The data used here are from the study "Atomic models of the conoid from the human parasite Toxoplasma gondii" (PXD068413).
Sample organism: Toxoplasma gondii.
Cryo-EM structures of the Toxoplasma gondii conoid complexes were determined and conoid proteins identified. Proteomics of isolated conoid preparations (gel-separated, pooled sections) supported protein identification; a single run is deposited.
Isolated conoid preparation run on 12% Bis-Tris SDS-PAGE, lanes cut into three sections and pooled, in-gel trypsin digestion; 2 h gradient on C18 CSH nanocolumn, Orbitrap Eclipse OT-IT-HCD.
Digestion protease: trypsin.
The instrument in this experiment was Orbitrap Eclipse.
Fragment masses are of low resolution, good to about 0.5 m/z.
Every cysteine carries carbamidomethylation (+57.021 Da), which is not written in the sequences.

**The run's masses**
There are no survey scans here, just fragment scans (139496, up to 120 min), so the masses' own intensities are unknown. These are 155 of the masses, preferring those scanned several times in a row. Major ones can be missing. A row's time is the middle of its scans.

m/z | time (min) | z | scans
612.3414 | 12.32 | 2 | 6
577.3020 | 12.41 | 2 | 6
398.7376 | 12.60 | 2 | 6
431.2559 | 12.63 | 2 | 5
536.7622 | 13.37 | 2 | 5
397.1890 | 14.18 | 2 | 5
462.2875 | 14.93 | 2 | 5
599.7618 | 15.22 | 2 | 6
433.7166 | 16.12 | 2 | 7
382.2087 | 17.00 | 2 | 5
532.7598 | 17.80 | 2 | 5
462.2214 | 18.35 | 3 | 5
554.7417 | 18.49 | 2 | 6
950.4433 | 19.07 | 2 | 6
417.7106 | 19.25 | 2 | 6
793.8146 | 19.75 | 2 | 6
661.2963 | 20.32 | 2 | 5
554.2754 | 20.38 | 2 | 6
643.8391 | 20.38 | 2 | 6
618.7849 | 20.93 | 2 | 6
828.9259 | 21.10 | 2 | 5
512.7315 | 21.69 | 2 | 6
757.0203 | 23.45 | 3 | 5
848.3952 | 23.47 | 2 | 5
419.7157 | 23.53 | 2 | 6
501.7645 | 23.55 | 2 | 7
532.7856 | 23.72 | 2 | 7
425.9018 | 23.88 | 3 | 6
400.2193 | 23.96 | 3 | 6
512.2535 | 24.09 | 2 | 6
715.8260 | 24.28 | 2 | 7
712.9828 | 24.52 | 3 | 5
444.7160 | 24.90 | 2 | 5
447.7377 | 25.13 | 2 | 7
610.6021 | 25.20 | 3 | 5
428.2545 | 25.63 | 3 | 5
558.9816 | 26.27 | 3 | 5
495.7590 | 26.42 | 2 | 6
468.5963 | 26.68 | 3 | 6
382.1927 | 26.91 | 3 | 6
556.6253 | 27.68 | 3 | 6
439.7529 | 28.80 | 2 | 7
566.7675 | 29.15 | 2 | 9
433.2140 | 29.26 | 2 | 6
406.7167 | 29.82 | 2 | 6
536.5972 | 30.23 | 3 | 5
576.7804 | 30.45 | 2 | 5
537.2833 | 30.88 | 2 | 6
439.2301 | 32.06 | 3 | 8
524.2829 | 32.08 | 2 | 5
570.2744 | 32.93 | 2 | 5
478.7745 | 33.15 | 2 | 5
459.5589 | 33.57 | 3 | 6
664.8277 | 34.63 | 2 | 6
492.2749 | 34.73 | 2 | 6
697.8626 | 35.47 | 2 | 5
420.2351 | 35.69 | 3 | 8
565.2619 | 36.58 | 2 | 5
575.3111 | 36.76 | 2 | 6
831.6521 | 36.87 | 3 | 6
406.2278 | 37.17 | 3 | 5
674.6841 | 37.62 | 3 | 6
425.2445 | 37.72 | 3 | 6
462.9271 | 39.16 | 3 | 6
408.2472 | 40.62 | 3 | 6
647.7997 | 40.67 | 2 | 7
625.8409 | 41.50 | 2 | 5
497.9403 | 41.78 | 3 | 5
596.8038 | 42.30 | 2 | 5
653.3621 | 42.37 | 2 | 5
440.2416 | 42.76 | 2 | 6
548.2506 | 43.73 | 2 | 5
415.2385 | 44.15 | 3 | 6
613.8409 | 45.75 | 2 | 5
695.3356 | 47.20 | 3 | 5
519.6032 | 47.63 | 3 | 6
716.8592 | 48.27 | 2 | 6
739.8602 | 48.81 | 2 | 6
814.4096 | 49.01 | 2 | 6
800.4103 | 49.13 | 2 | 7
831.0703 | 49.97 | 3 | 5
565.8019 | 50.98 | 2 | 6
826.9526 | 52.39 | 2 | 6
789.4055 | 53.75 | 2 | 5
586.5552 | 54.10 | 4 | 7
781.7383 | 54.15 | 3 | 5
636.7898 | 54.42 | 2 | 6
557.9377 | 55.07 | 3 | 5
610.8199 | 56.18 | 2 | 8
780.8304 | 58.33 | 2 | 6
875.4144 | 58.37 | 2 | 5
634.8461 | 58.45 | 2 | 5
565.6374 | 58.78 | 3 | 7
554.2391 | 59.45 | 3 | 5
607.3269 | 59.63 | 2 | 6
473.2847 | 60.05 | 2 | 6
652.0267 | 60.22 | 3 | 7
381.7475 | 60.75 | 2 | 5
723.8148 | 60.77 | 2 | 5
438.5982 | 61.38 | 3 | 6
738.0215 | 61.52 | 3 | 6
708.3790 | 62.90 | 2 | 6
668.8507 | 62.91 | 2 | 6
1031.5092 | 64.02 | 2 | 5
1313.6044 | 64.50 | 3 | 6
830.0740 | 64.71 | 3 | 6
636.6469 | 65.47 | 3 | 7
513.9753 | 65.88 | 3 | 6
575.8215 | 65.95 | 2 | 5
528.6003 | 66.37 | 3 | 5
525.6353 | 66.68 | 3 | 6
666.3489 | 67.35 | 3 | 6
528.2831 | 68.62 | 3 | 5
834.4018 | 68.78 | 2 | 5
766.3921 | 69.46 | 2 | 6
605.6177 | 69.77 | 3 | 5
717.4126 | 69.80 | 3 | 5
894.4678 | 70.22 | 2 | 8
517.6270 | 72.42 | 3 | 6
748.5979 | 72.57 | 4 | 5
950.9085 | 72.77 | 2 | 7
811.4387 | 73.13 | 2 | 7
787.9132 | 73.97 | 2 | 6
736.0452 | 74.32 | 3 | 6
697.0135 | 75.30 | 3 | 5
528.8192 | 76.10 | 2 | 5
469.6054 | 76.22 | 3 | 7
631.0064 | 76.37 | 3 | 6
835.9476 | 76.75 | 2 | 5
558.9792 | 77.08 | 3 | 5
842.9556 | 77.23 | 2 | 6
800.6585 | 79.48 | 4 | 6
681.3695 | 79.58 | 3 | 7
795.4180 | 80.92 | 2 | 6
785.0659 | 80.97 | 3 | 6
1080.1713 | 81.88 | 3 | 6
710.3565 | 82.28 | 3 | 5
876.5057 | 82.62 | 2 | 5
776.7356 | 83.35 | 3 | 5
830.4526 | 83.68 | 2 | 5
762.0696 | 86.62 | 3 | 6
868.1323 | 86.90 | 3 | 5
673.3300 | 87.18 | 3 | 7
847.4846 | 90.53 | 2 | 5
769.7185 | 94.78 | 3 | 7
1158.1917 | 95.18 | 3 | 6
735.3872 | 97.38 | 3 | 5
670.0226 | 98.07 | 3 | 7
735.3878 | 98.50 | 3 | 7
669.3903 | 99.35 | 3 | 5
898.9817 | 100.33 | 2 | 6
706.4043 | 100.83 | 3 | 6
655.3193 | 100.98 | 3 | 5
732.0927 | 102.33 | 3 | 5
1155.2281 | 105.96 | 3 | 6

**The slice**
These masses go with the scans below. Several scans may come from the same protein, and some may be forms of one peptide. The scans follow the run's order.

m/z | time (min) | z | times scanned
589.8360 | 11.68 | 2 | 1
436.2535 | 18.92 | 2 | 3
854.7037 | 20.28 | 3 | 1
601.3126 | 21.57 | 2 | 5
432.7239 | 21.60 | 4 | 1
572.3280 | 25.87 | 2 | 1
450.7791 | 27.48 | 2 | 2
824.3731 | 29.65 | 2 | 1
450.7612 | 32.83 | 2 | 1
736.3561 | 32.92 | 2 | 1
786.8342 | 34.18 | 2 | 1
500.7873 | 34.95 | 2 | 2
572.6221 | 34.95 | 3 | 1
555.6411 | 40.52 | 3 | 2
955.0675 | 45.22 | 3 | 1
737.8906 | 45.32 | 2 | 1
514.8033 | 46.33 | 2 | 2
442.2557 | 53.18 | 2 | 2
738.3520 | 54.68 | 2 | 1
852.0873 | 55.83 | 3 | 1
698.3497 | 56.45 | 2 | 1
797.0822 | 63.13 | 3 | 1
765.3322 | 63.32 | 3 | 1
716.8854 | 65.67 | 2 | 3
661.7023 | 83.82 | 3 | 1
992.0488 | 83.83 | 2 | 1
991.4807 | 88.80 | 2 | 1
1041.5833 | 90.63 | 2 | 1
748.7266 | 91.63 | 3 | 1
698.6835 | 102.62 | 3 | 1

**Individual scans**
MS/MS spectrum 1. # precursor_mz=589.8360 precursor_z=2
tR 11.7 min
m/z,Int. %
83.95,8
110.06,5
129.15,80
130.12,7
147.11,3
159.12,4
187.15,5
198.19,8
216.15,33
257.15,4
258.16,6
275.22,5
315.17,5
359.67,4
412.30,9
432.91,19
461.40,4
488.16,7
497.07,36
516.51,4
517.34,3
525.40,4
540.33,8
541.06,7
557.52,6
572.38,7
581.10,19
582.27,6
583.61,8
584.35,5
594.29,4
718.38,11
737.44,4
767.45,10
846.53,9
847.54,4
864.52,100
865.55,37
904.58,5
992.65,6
Assignments:
147.11,y1
275.22,y2
525.40,y4
864.52,y8
432.91,y8++
992.65,y9
497.07,y9++
540.33,y10++
187.15,b2
315.17,b3
904.58,b9
129.15,y1-H2O
257.15,y2-H2O
258.16,y2-NH3
846.53,y8-H2O
159.12,a2
412.30,y3 or b4
767.45,y7 or b8
581.10,parent-H2O++
110.06,H immonium
865.55,y8 iso1
Interpretation: VSKPGQGLHQK (high, 99%)
From: Uncharacterized protein (TGRH88_078390, A0A7J6K4R2)

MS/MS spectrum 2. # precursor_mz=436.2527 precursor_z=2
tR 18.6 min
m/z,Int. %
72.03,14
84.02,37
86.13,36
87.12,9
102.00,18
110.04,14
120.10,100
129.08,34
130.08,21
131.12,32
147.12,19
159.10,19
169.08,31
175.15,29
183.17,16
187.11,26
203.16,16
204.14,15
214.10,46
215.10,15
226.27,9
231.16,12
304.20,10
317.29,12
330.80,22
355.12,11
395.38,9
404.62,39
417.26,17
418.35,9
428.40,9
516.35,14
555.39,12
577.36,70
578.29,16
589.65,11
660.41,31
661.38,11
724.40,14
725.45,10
Assignments: nothing assigned
Interpretation: none found

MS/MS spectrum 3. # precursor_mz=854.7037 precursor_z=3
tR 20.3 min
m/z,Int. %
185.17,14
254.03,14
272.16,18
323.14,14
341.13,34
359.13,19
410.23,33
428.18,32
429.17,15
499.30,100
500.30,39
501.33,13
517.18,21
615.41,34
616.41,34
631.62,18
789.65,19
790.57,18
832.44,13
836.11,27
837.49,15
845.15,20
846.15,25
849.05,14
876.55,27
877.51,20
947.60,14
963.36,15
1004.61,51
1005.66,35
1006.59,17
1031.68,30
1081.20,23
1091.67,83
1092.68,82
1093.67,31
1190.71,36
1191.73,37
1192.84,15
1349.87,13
Assignments:
963.36,y17++
1031.68,y18++
1081.20,y19++
789.65,b16++
836.11,y23+++ or y15++
849.05,parent-H2O+++
Interpretation: GSGSLVHRPGVEEGSETDESGCCR (fairly high, 90%)
From: Uncharacterized protein (TGRH88_078390, A0A7J6K4R2)

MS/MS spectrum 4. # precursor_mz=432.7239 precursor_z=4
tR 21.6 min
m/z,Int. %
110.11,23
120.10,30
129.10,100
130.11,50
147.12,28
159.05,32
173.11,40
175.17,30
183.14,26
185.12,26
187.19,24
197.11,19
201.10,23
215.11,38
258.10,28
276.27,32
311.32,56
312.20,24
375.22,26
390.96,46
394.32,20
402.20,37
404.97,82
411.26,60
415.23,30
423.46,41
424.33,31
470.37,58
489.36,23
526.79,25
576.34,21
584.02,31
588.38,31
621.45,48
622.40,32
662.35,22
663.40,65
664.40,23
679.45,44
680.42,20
Assignments: nothing assigned
Interpretation: no confident match

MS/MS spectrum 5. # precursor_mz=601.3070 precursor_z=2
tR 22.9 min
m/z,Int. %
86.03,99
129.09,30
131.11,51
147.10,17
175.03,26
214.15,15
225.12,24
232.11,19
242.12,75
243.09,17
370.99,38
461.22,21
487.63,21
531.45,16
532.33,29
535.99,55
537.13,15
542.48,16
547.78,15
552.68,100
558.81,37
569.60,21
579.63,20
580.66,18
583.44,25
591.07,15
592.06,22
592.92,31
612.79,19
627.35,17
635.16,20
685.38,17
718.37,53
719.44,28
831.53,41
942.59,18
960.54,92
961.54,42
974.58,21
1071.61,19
Assignments:
147.10,y1
461.22,y4
532.33,y5
718.37,y7
831.53,y8
960.54,y9
242.12,b2
129.09,y1-H2O
1071.61,y10-NH3
225.12,b2-NH3
214.15,a2
719.44,y7 iso1
961.54,y9 iso1
Interpretation: LQEIDAANAEK (high, 99%)
From: ATP-binding cassette sub-family F member 1 (TGME49_318710, A0A125YVQ4)

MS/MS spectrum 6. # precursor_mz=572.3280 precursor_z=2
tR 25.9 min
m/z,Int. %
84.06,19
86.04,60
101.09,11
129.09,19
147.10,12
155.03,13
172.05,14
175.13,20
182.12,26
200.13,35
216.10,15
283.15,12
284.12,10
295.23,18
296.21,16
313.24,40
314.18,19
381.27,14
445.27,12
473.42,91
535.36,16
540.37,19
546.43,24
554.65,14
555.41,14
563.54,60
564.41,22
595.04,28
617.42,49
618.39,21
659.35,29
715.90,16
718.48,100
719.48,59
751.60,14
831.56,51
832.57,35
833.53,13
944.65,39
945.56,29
Assignments:
175.13,y1
445.27,y4
546.43,y5
617.42,y6
718.48,y7
831.56,y8
944.65,y9
200.13,b2
313.24,b3
182.12,b2-H2O
295.23,b3-H2O
101.09,a1
172.05,a2
563.54,parent-H2O++
86.04,L/I immonium
618.39,y6 iso1
719.48,y7 iso1
832.57,y8 iso1
945.56,y9 iso1
Interpretation: QALITATAAQR (high, 99%)
From: Uncharacterized protein (TGRH88_078390, A0A7J6K4R2)

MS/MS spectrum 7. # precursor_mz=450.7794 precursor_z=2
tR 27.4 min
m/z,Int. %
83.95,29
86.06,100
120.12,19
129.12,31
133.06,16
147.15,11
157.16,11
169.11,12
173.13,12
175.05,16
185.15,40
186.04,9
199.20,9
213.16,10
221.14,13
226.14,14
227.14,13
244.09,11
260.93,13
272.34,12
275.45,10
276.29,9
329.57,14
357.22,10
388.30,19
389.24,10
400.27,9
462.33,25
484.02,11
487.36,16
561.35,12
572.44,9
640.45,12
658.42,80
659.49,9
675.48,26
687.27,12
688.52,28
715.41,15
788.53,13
Assignments: nothing assigned
Interpretation: no reliable match

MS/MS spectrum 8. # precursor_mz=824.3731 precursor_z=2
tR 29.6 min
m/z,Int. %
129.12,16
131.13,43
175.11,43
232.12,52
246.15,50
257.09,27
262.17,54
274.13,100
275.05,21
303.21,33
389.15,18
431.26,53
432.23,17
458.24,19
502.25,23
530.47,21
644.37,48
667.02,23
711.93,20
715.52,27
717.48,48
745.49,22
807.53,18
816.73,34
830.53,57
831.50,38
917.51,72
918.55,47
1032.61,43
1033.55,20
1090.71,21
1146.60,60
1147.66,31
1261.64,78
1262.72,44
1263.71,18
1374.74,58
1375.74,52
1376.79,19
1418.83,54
Assignments:
175.11,y1
303.21,y2
431.26,y3
530.47,y4
644.37,y5
830.53,y7
917.51,y8
1032.61,y9
1146.60,y10
1261.64,y11
1374.74,y12
274.13,b2
502.25,b4
246.15,a2
432.23,y3 iso1
831.50,y7 iso1
918.55,y8 iso1
1033.55,y9 iso1
1147.66,y10 iso1
1262.72,y11 iso1
1375.74,y12 iso1
Interpretation: LCLDNDSGENVQQR (high, 99%)
From: Uncharacterized protein (TGRH88_078390, A0A7J6K4R2)

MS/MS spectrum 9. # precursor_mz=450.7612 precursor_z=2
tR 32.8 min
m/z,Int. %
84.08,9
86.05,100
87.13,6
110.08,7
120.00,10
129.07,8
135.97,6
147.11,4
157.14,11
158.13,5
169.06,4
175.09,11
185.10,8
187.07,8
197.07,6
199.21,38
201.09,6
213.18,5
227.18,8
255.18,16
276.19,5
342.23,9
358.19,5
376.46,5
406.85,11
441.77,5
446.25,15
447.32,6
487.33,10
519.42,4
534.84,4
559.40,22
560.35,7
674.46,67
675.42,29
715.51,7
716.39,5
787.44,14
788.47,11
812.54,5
Assignments:
175.09,y1
446.25,y4
559.40,y5
674.46,y6
787.44,y7
227.18,b2
342.23,b3
157.14,y1-H2O
255.18,y2-NH3
199.21,a2
441.77,parent-H2O++
447.32,y4 iso1
560.35,y5 iso1
675.42,y6 iso1
Interpretation: IIDISSPR (high, 99%)
From: Uncharacterized protein (TGRH88_078390, A0A7J6K4R2)

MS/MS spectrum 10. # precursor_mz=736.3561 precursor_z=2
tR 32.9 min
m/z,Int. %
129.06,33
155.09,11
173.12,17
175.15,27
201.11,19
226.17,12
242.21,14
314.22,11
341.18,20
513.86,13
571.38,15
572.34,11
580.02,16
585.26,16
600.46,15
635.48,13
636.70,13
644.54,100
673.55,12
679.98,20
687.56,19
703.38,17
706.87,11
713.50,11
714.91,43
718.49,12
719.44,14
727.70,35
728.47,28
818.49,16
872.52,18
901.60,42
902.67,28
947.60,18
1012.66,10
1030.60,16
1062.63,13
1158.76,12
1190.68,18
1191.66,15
Assignments: nothing assigned
Interpretation: none found

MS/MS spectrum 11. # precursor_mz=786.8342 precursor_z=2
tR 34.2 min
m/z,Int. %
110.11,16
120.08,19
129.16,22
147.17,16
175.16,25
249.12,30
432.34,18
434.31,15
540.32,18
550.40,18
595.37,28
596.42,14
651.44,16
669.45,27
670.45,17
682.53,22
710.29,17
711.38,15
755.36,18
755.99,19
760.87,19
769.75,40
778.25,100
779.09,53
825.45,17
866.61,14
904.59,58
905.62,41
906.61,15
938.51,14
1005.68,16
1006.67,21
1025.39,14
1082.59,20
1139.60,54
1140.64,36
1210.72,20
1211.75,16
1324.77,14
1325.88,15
Assignments:
175.16,y1
595.37,y5
710.29,y6
825.45,y7
938.51,y8
1082.59,y10
1139.60,y11
1210.72,y12
1324.77,y13
249.12,b2
434.31,b4
778.25,parent-H2O++
596.42,y5 iso1
1140.64,y11 iso1
1211.75,y12 iso1
1325.88,y13 iso1
Interpretation: M[Oxidation]TNAGGSLDDGFSER (high, 99%)
From: Rab5B protein (TGME49_207460, A0A125YXV4)

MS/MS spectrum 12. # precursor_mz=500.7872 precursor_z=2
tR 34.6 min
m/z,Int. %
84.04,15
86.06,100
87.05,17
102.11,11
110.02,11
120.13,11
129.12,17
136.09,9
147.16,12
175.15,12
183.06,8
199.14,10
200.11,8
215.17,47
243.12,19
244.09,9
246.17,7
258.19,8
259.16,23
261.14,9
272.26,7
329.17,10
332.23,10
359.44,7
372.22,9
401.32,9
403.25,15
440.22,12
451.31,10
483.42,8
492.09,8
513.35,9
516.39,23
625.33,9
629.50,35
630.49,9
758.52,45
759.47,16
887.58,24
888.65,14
Assignments: nothing assigned
Interpretation: no peptide assigned

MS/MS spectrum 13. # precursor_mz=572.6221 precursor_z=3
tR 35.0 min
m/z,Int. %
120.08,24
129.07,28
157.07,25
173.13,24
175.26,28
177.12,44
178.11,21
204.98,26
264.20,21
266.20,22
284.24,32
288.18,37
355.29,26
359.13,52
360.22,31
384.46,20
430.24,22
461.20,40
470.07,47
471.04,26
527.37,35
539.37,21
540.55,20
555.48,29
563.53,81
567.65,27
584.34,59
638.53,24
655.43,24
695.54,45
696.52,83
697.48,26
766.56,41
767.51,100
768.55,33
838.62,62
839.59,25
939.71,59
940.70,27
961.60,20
Assignments:
175.26,y1
359.13,y3
430.24,y4
527.37,y5
264.20,y5++
584.34,y6
655.43,y7
470.07,y10++
157.07,y1-H2O
Interpretation: VHYGGYTPSVAGPAPSR (fairly high, 90%)
From: Ubiquinol-cytochrome c chaperone, putative (TGME49_298030, S8GK18)

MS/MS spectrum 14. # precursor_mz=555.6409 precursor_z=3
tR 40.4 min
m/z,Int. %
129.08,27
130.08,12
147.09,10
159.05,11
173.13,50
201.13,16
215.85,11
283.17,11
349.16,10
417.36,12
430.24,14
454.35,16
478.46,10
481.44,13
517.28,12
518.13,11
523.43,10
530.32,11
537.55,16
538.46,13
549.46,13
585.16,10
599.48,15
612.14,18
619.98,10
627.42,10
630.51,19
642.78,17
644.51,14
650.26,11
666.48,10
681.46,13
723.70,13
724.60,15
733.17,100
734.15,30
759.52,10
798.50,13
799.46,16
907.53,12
Assignments:
430.24,y4
215.85,y4++
517.28,y5
630.51,y6
549.46,y10++
733.17,y14++
201.13,b2
681.46,b7
907.53,b9
173.13,a2
454.35,b9++ or b5-NH3
Interpretation: SLGGRPLPEQLSPGTR (high, 99%)
From: Ubiquinol-cytochrome c chaperone, putative (TGME49_298030, S8GK18)

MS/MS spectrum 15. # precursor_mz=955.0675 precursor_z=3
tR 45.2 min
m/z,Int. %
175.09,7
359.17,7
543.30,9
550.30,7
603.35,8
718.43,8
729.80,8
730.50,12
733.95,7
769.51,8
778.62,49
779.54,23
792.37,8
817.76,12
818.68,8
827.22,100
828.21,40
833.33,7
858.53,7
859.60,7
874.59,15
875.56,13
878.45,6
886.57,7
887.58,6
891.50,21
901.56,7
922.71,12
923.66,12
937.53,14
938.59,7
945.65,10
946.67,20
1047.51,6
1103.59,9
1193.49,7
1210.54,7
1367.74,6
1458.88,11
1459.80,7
Assignments:
603.35,y5
718.43,y6
817.76,y7
874.59,y8
945.65,y9
1103.59,y11
1458.88,y14
729.80,y14++
778.62,y15++
827.22,y16++
891.50,y17++
1210.54,b11
769.51,y15-H2O++
878.45,b8-H2O
1193.49,b11-NH3
818.68,y7 iso1
1459.80,y14 iso1
Interpretation: SDSM[Oxidation]ENSENAEPPPEEGTAGVDVEAER selected as M+1 (fairly high, 90%)
From: Rab5B protein (TGME49_207460, A0A125YXV4)

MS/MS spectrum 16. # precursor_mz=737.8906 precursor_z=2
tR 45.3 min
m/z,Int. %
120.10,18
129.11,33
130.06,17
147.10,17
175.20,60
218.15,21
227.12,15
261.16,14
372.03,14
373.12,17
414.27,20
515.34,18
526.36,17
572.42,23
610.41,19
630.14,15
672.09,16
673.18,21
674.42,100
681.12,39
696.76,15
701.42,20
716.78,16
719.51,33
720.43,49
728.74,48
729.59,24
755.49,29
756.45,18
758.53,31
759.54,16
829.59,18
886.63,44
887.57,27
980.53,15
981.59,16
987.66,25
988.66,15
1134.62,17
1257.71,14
Assignments:
147.10,y1
218.15,y2
719.51,y6
673.18,y12++
755.49,b7
980.53,b9
129.11,y1-H2O
701.42,y6-H2O
728.74,parent-H2O++
120.10,F immonium
756.45,b7 iso1
Interpretation: EGLALRDPQFEAK selected as M+1 (medium, 70%); alternatively none of these (very low, 30%)
From: Uncharacterized protein (TGME49_200460, S8F3X7), if the peptide is right

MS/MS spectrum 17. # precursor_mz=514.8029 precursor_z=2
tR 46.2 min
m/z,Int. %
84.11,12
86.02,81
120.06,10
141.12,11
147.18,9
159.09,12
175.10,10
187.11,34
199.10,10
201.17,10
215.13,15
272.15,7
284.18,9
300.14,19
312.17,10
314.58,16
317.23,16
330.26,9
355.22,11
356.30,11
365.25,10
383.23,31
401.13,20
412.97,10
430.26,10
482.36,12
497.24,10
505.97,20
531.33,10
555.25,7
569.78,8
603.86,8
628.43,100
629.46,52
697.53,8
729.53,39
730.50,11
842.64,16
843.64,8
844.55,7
Assignments:
147.18,y1
317.23,y3
430.26,y4
531.33,y5
628.43,y6
729.53,y7
365.25,y7++
842.64,y8
187.11,b2
300.14,b3
401.13,b4
412.97,y8-H2O++
383.23,b4-H2O
159.09,a2
272.15,a3
505.97,parent-H2O++
86.02,L/I immonium
629.46,y6 iso1
730.50,y7 iso1
843.64,y8 iso1
Interpretation: ADLTPTLAVK (high, 98%)
From: Uncharacterized protein (TGRH88_078390, A0A7J6K4R2)

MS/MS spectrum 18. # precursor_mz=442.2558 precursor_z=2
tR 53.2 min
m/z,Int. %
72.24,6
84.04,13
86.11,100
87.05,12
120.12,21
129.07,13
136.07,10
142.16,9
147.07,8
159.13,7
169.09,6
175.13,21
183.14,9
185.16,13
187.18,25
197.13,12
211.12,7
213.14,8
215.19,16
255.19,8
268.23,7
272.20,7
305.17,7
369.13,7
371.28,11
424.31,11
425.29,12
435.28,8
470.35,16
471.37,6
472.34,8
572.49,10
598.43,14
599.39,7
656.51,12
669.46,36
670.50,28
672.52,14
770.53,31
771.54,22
Assignments:
175.13,y1
435.28,y3
598.43,y4
669.46,y5
770.53,y6
215.19,b2
305.17,y2-NH3
197.13,b2-H2O
268.23,b3-H2O
187.18,a2
120.12,F immonium
136.07,Y immonium
599.39,y4 iso1
Interpretation: ITAYLFR (fairly high, 90%)
From: Uncharacterized protein (TGME49_200460, S8F3X7)

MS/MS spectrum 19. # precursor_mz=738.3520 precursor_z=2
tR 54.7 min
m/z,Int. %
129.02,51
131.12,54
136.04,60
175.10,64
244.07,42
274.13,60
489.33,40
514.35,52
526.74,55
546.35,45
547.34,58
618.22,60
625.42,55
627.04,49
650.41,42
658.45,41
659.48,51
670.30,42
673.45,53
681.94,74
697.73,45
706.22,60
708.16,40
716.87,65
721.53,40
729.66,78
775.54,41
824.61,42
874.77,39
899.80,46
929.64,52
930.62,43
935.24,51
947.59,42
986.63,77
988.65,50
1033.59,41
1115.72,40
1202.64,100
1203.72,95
Assignments:
175.10,y1
489.33,y4
618.22,y5
929.64,y8
986.63,y9
1115.72,y10
1202.64,y11
681.94,y12++
274.13,b2
547.34,b5
729.66,parent-H2O++
1203.72,y11 iso1
Interpretation: LCSEGPTLEAGWR (high, 99%)
From: Ferredoxin (TGRH88_039540, A0A7J6JZA1)

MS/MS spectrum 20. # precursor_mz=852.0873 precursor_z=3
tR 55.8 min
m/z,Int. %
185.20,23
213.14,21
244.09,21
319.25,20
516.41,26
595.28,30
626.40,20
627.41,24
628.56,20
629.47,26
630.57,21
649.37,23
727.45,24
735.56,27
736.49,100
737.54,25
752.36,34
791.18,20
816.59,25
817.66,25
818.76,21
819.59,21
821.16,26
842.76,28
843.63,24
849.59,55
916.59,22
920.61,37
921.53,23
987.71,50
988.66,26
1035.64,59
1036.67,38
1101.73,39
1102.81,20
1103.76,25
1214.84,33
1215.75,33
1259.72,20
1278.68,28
Assignments: nothing assigned
Interpretation: unidentified

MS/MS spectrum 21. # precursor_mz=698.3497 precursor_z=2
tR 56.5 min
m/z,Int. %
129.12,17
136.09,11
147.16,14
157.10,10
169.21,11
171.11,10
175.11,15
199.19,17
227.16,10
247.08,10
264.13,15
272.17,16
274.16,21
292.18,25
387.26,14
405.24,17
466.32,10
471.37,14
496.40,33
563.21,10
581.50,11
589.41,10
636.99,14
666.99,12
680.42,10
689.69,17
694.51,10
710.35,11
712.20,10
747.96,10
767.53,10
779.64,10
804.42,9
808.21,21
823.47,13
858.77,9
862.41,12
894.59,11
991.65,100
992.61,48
Assignments:
175.11,y1
466.32,y3
710.35,y5
823.47,y6
894.59,y7
991.65,y8
496.40,y8++
292.18,b2
405.24,b3
157.10,y1-H2O
274.16,b2-H2O
387.26,b3-H2O
264.13,a2
689.69,parent-H2O++
136.09,Y immonium
992.61,y8 iso1
Interpretation: QYIPALEDQYR (high, 99%)
From: Large ribosomal subunit protein uL29m (TGME49_263550, A0A125YVS8)

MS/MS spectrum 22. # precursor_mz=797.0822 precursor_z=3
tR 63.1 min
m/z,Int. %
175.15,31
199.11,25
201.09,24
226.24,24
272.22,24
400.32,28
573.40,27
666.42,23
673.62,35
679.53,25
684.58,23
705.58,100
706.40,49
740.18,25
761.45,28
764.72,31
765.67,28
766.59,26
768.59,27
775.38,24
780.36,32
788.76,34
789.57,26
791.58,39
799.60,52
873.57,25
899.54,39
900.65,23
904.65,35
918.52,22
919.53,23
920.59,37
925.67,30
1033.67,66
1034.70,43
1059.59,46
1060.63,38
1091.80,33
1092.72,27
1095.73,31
Assignments:
175.15,y1
573.40,y6
899.54,y9
1059.59,y10
904.65,b9
1033.67,b10
900.65,y9 iso1
1034.70,b10 iso1
1060.63,y10 iso1
Interpretation: IPPQGQLGLEPTVCTPQAAGQAR (fairly high, 90%)
From: Uncharacterized protein (TGRH88_078390, A0A7J6K4R2)

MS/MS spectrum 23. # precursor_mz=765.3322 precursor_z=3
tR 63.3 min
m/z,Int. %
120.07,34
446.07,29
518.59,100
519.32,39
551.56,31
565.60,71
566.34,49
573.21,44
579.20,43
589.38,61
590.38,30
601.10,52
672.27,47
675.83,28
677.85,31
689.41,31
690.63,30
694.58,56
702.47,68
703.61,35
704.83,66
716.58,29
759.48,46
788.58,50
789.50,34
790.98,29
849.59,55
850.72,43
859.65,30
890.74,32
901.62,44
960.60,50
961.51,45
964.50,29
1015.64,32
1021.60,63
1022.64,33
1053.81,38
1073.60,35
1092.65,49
Assignments: nothing assigned
Interpretation: none found

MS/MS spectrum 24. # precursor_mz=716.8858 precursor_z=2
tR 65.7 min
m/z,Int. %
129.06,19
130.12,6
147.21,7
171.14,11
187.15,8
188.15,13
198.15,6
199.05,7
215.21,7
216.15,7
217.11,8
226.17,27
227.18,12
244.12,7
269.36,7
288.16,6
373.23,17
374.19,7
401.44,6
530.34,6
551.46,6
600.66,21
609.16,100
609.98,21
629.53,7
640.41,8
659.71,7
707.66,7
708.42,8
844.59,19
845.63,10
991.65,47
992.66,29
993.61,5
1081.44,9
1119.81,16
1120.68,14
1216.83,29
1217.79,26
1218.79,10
Assignments:
288.16,y2
401.44,y3
530.34,y4
629.53,y5
844.59,y7
991.65,y8
1119.81,y9
1216.83,y10
609.16,y10++
659.71,y11++
216.15,b2
551.46,y9-H2O++
198.15,b2-H2O
199.05,b2-NH3
188.15,a2
707.66,parent-H2O++
845.63,y7 iso1
992.66,y8 iso1
1120.68,y9 iso1
1217.79,y10 iso1
Interpretation: NTPQFQSVELLR selected as M+1 (high, 99%)
From: Uncharacterized protein (TGME49_200460, S8F3X7)

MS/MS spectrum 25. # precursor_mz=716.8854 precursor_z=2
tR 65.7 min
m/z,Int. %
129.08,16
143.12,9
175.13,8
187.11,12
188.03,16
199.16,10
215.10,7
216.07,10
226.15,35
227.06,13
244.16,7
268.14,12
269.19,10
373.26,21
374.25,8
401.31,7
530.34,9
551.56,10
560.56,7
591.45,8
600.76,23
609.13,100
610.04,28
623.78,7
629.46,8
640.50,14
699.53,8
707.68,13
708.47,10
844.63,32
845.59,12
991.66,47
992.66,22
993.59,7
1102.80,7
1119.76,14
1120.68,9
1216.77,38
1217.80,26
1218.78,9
Assignments:
175.13,y1
401.31,y3
530.34,y4
629.46,y5
844.63,y7
991.66,y8
1119.76,y9
1216.77,y10
609.13,y10++
216.07,b2
1102.80,y9-NH3
551.56,y9-H2O++
199.16,b2-NH3
188.03,a2
707.68,parent-H2O++
845.59,y7 iso1
992.66,y8 iso1
1120.68,y9 iso1
1217.80,y10 iso1
Interpretation: NTPQFQSVELLR selected as M+1 (high, 99%)
From: Uncharacterized protein (TGME49_200460, S8F3X7)

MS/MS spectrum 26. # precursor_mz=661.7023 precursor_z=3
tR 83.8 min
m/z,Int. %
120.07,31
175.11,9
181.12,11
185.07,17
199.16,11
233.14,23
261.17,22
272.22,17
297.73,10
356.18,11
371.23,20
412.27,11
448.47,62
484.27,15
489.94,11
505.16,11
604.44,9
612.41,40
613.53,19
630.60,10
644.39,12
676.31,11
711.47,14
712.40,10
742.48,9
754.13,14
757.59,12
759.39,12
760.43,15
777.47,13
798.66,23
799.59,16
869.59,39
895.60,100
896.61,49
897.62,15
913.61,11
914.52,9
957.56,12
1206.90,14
Assignments:
175.11,y1
272.22,y2
371.23,y3
484.27,y4
612.41,y5
711.47,y6
356.18,y6++
895.60,y8
448.47,y8++
505.16,y9++
1206.90,y11
261.17,b2
676.31,b6
777.47,b7
759.39,b7-H2O
760.43,b7-NH3
233.14,a2
120.07,F immonium
613.53,y5 iso1
896.61,y8 iso1
Interpretation: FLAENTTPTLPSVQLVPR (high, 99%)
From: Uncharacterized protein (TGRH88_078390, A0A7J6K4R2)

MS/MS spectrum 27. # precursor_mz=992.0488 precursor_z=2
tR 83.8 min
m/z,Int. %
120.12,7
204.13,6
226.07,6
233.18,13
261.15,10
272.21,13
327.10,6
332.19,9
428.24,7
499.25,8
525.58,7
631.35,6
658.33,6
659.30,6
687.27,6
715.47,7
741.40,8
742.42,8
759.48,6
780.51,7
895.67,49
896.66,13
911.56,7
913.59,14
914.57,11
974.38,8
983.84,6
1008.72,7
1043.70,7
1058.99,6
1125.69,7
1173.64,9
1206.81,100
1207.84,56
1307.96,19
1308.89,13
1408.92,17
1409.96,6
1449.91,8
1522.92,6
The same neutral mass as scan 26, in a different charge state and at about the same time. Recurring here: scan 26's b2, y2, y8 and y11.
Assignments:
272.21,y2
895.67,y8
1008.72,y9
1206.81,y11
1307.96,y12
1408.92,y13
1522.92,y14
261.15,b2
332.19,b3
780.51,y7-H2O
658.33,b6-H2O
659.30,b6-NH3
759.48,b7-H2O
233.18,a2
896.66,y8 iso1
1207.84,y11 iso1
1308.89,y12 iso1
1409.96,y13 iso1
Interpretation: FLAENTTPTLPSVQLVPR (high, 99%)
From: Uncharacterized protein (TGRH88_078390, A0A7J6K4R2)

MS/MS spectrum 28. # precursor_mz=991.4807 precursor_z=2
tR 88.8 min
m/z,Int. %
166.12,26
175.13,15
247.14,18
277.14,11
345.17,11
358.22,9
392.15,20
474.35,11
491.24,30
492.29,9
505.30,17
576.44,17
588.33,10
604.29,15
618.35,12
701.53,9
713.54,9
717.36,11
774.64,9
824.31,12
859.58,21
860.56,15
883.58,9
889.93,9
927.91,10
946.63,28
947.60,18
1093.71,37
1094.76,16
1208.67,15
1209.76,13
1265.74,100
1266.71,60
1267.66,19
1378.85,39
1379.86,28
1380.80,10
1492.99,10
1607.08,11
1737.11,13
Assignments:
175.13,y1
345.17,y3
474.35,y4
588.33,y5
701.53,y6
859.58,y8
946.63,y9
1093.71,y10
1208.67,y11
1265.74,y12
1378.85,y13
1607.08,y15
247.14,b2
491.24,b4
604.29,b5
717.36,b6
774.64,b7
358.22,b3-H2O
576.44,a5
492.29,b4 iso1
860.56,y8 iso1
947.60,y9 iso1
1094.76,y10 iso1
1209.76,y11 iso1
1266.71,y12 iso1
1379.86,y13 iso1
Interpretation: VM[Oxidation]EDLLGDFSGTLNEAVR (high, 99%)
From: Uncharacterized protein (TGME49_200460, S8F3X7)

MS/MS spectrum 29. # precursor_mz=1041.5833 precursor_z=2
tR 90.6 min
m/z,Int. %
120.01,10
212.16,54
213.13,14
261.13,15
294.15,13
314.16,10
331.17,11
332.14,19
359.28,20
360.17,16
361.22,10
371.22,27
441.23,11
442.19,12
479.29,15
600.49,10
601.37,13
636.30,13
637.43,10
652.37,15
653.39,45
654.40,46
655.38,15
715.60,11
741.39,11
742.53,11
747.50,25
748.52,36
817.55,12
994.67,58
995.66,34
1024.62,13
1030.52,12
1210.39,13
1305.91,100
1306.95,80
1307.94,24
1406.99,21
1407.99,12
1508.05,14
Against scan 26, this peptide measures about 99.07 Da heavier. The peaks in common include that scan's b2. Shifted by that mass: scan 26's y2 to 371.22 (y3 here), y8 to 994.67 (y9 here), y11 to 1305.91 (y12 here).
Assignments:
371.22,y3
994.67,y9
1305.91,y12
653.39,y12++
1406.99,y13
1508.05,y14
261.13,b2
332.14,b3
314.16,b3-H2O
995.66,y9 iso1
1306.95,y12 iso1
1407.99,y13 iso1
Interpretation: FLAENTTPTLPSVQLVPRV (fairly high, 90%)
From: Uncharacterized protein (TGRH88_078390, A0A7J6K4R2)

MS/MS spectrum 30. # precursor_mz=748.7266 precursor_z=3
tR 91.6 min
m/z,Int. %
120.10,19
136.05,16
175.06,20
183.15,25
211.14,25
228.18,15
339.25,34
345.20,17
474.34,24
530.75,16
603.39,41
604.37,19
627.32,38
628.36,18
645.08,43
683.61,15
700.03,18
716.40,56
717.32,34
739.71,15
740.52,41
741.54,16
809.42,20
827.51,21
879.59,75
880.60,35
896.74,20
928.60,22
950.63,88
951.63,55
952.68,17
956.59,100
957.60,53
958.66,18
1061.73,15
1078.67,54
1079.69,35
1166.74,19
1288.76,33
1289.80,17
Assignments:
175.06,y1
345.20,y3
474.34,y4
603.39,y5
716.40,y6
879.59,y7
1078.67,y9
1288.76,y11
645.08,y11++
627.32,b6
740.52,b7
827.51,b8
956.59,b9
1166.74,b11
683.61,b13++
928.60,a9
809.42,y14++ or b8-H2O
950.63,y8 or b17++
136.05,Y immonium
604.37,y5 iso1
628.36,b6 iso1
717.32,y6 iso1
741.54,b7 iso1
880.60,y7 iso1
957.60,b9 iso1
1079.69,y9 iso1
1289.80,y11 iso1
Interpretation: GRDLNALSEPLQAYLEEAVR (high, 99%)
From: Uncharacterized protein (TGRH88_078390, A0A7J6K4R2)

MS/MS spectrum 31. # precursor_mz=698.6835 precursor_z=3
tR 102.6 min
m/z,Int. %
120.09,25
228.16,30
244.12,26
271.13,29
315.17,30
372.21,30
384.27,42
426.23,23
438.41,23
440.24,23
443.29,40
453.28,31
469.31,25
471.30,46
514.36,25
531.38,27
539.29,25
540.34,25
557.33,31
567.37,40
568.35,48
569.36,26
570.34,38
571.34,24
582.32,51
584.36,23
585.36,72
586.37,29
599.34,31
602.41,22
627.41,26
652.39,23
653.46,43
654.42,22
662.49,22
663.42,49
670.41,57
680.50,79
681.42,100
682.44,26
Assignments: nothing assigned
Interpretation: not identified

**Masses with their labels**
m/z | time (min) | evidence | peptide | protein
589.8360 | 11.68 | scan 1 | VSKPGQGLHQK | Uncharacterized protein (A0A7J6K4R2)
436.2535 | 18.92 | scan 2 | unknown | -
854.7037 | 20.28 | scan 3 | GSGSLVHRPGVEEGSETDESGCCR | Uncharacterized protein (A0A7J6K4R2)
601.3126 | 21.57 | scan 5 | LQEIDAANAEK | ATP-binding cassette sub-family F member 1 (A0A125YVQ4)
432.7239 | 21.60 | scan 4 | unknown | -
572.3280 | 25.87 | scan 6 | QALITATAAQR | Uncharacterized protein (A0A7J6K4R2)
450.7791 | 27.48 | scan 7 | unknown | -
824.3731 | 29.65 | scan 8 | LCLDNDSGENVQQR | Uncharacterized protein (A0A7J6K4R2)
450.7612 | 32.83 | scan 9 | IIDISSPR | Uncharacterized protein (A0A7J6K4R2)
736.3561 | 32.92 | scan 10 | unknown | -
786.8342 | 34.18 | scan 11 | M[Oxidation]TNAGGSLDDGFSER | Rab5B protein (A0A125YXV4)
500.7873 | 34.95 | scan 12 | unknown | -
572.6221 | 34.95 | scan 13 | VHYGGYTPSVAGPAPSR | Ubiquinol-cytochrome c chaperone, putative (S8GK18)
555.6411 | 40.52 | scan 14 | SLGGRPLPEQLSPGTR | Ubiquinol-cytochrome c chaperone, putative (S8GK18)
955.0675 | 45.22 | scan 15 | SDSM[Oxidation]ENSENAEPPPEEGTAGVDVEAER selected as M+1 | Rab5B protein (A0A125YXV4)
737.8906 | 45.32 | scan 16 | EGLALRDPQFEAK selected as M+1 (uncertain) | Uncharacterized protein (S8F3X7), if the peptide is right
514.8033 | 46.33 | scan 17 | ADLTPTLAVK | Uncharacterized protein (A0A7J6K4R2)
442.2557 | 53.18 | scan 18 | ITAYLFR | Uncharacterized protein (S8F3X7)
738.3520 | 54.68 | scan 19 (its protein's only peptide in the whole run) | LCSEGPTLEAGWR | Ferredoxin (A0A7J6JZA1) (rests on one peptide)
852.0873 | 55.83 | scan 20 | unknown | -
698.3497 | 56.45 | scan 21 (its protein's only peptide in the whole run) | QYIPALEDQYR | Large ribosomal subunit protein uL29m (A0A125YVS8) (rests on one peptide)
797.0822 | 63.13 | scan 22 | IPPQGQLGLEPTVCTPQAAGQAR | Uncharacterized protein (A0A7J6K4R2)
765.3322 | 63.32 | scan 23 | unknown | -
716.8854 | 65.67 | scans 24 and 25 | NTPQFQSVELLR selected as M+1 | Uncharacterized protein (S8F3X7)
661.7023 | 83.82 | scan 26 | FLAENTTPTLPSVQLVPR | Uncharacterized protein (A0A7J6K4R2)
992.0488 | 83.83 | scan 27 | FLAENTTPTLPSVQLVPR | Uncharacterized protein (A0A7J6K4R2)
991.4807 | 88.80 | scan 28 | VM[Oxidation]EDLLGDFSGTLNEAVR | Uncharacterized protein (S8F3X7)
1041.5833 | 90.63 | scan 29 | FLAENTTPTLPSVQLVPRV | Uncharacterized protein (A0A7J6K4R2)
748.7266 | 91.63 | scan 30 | GRDLNALSEPLQAYLEEAVR | Uncharacterized protein (A0A7J6K4R2)
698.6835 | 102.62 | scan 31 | unknown | -

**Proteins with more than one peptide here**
- Scans 1, 3, 6, 8, 9, 17, 22, 26, 27, 29 and 30: 10 peptides of Uncharacterized protein (TGRH88_078390, A0A7J6K4R2). These scans cover residues 42-52, 140-186, 235-248, 374-381, 433-443, 489-498 and 520-558 of its 558 residues.
- Scans 11 and 15: 2 peptides of Rab5B protein (TGME49_207460, A0A125YXV4). These scans cover residues 19-33 and 154-180 of its 228 residues.
- Scans 13 and 14: 2 peptides of Ubiquinol-cytochrome c chaperone, putative (TGME49_298030, S8GK18). These scans cover residues 637-653 and 655-670 of its 697 residues.
- Scans 18, 24, 25 and 28: 3 peptides of Uncharacterized protein (TGME49_200460, S8F3X7). These scans cover residues 211-222, 228-245 and 330-336 of its 436 residues. Scan 16 may belong here too.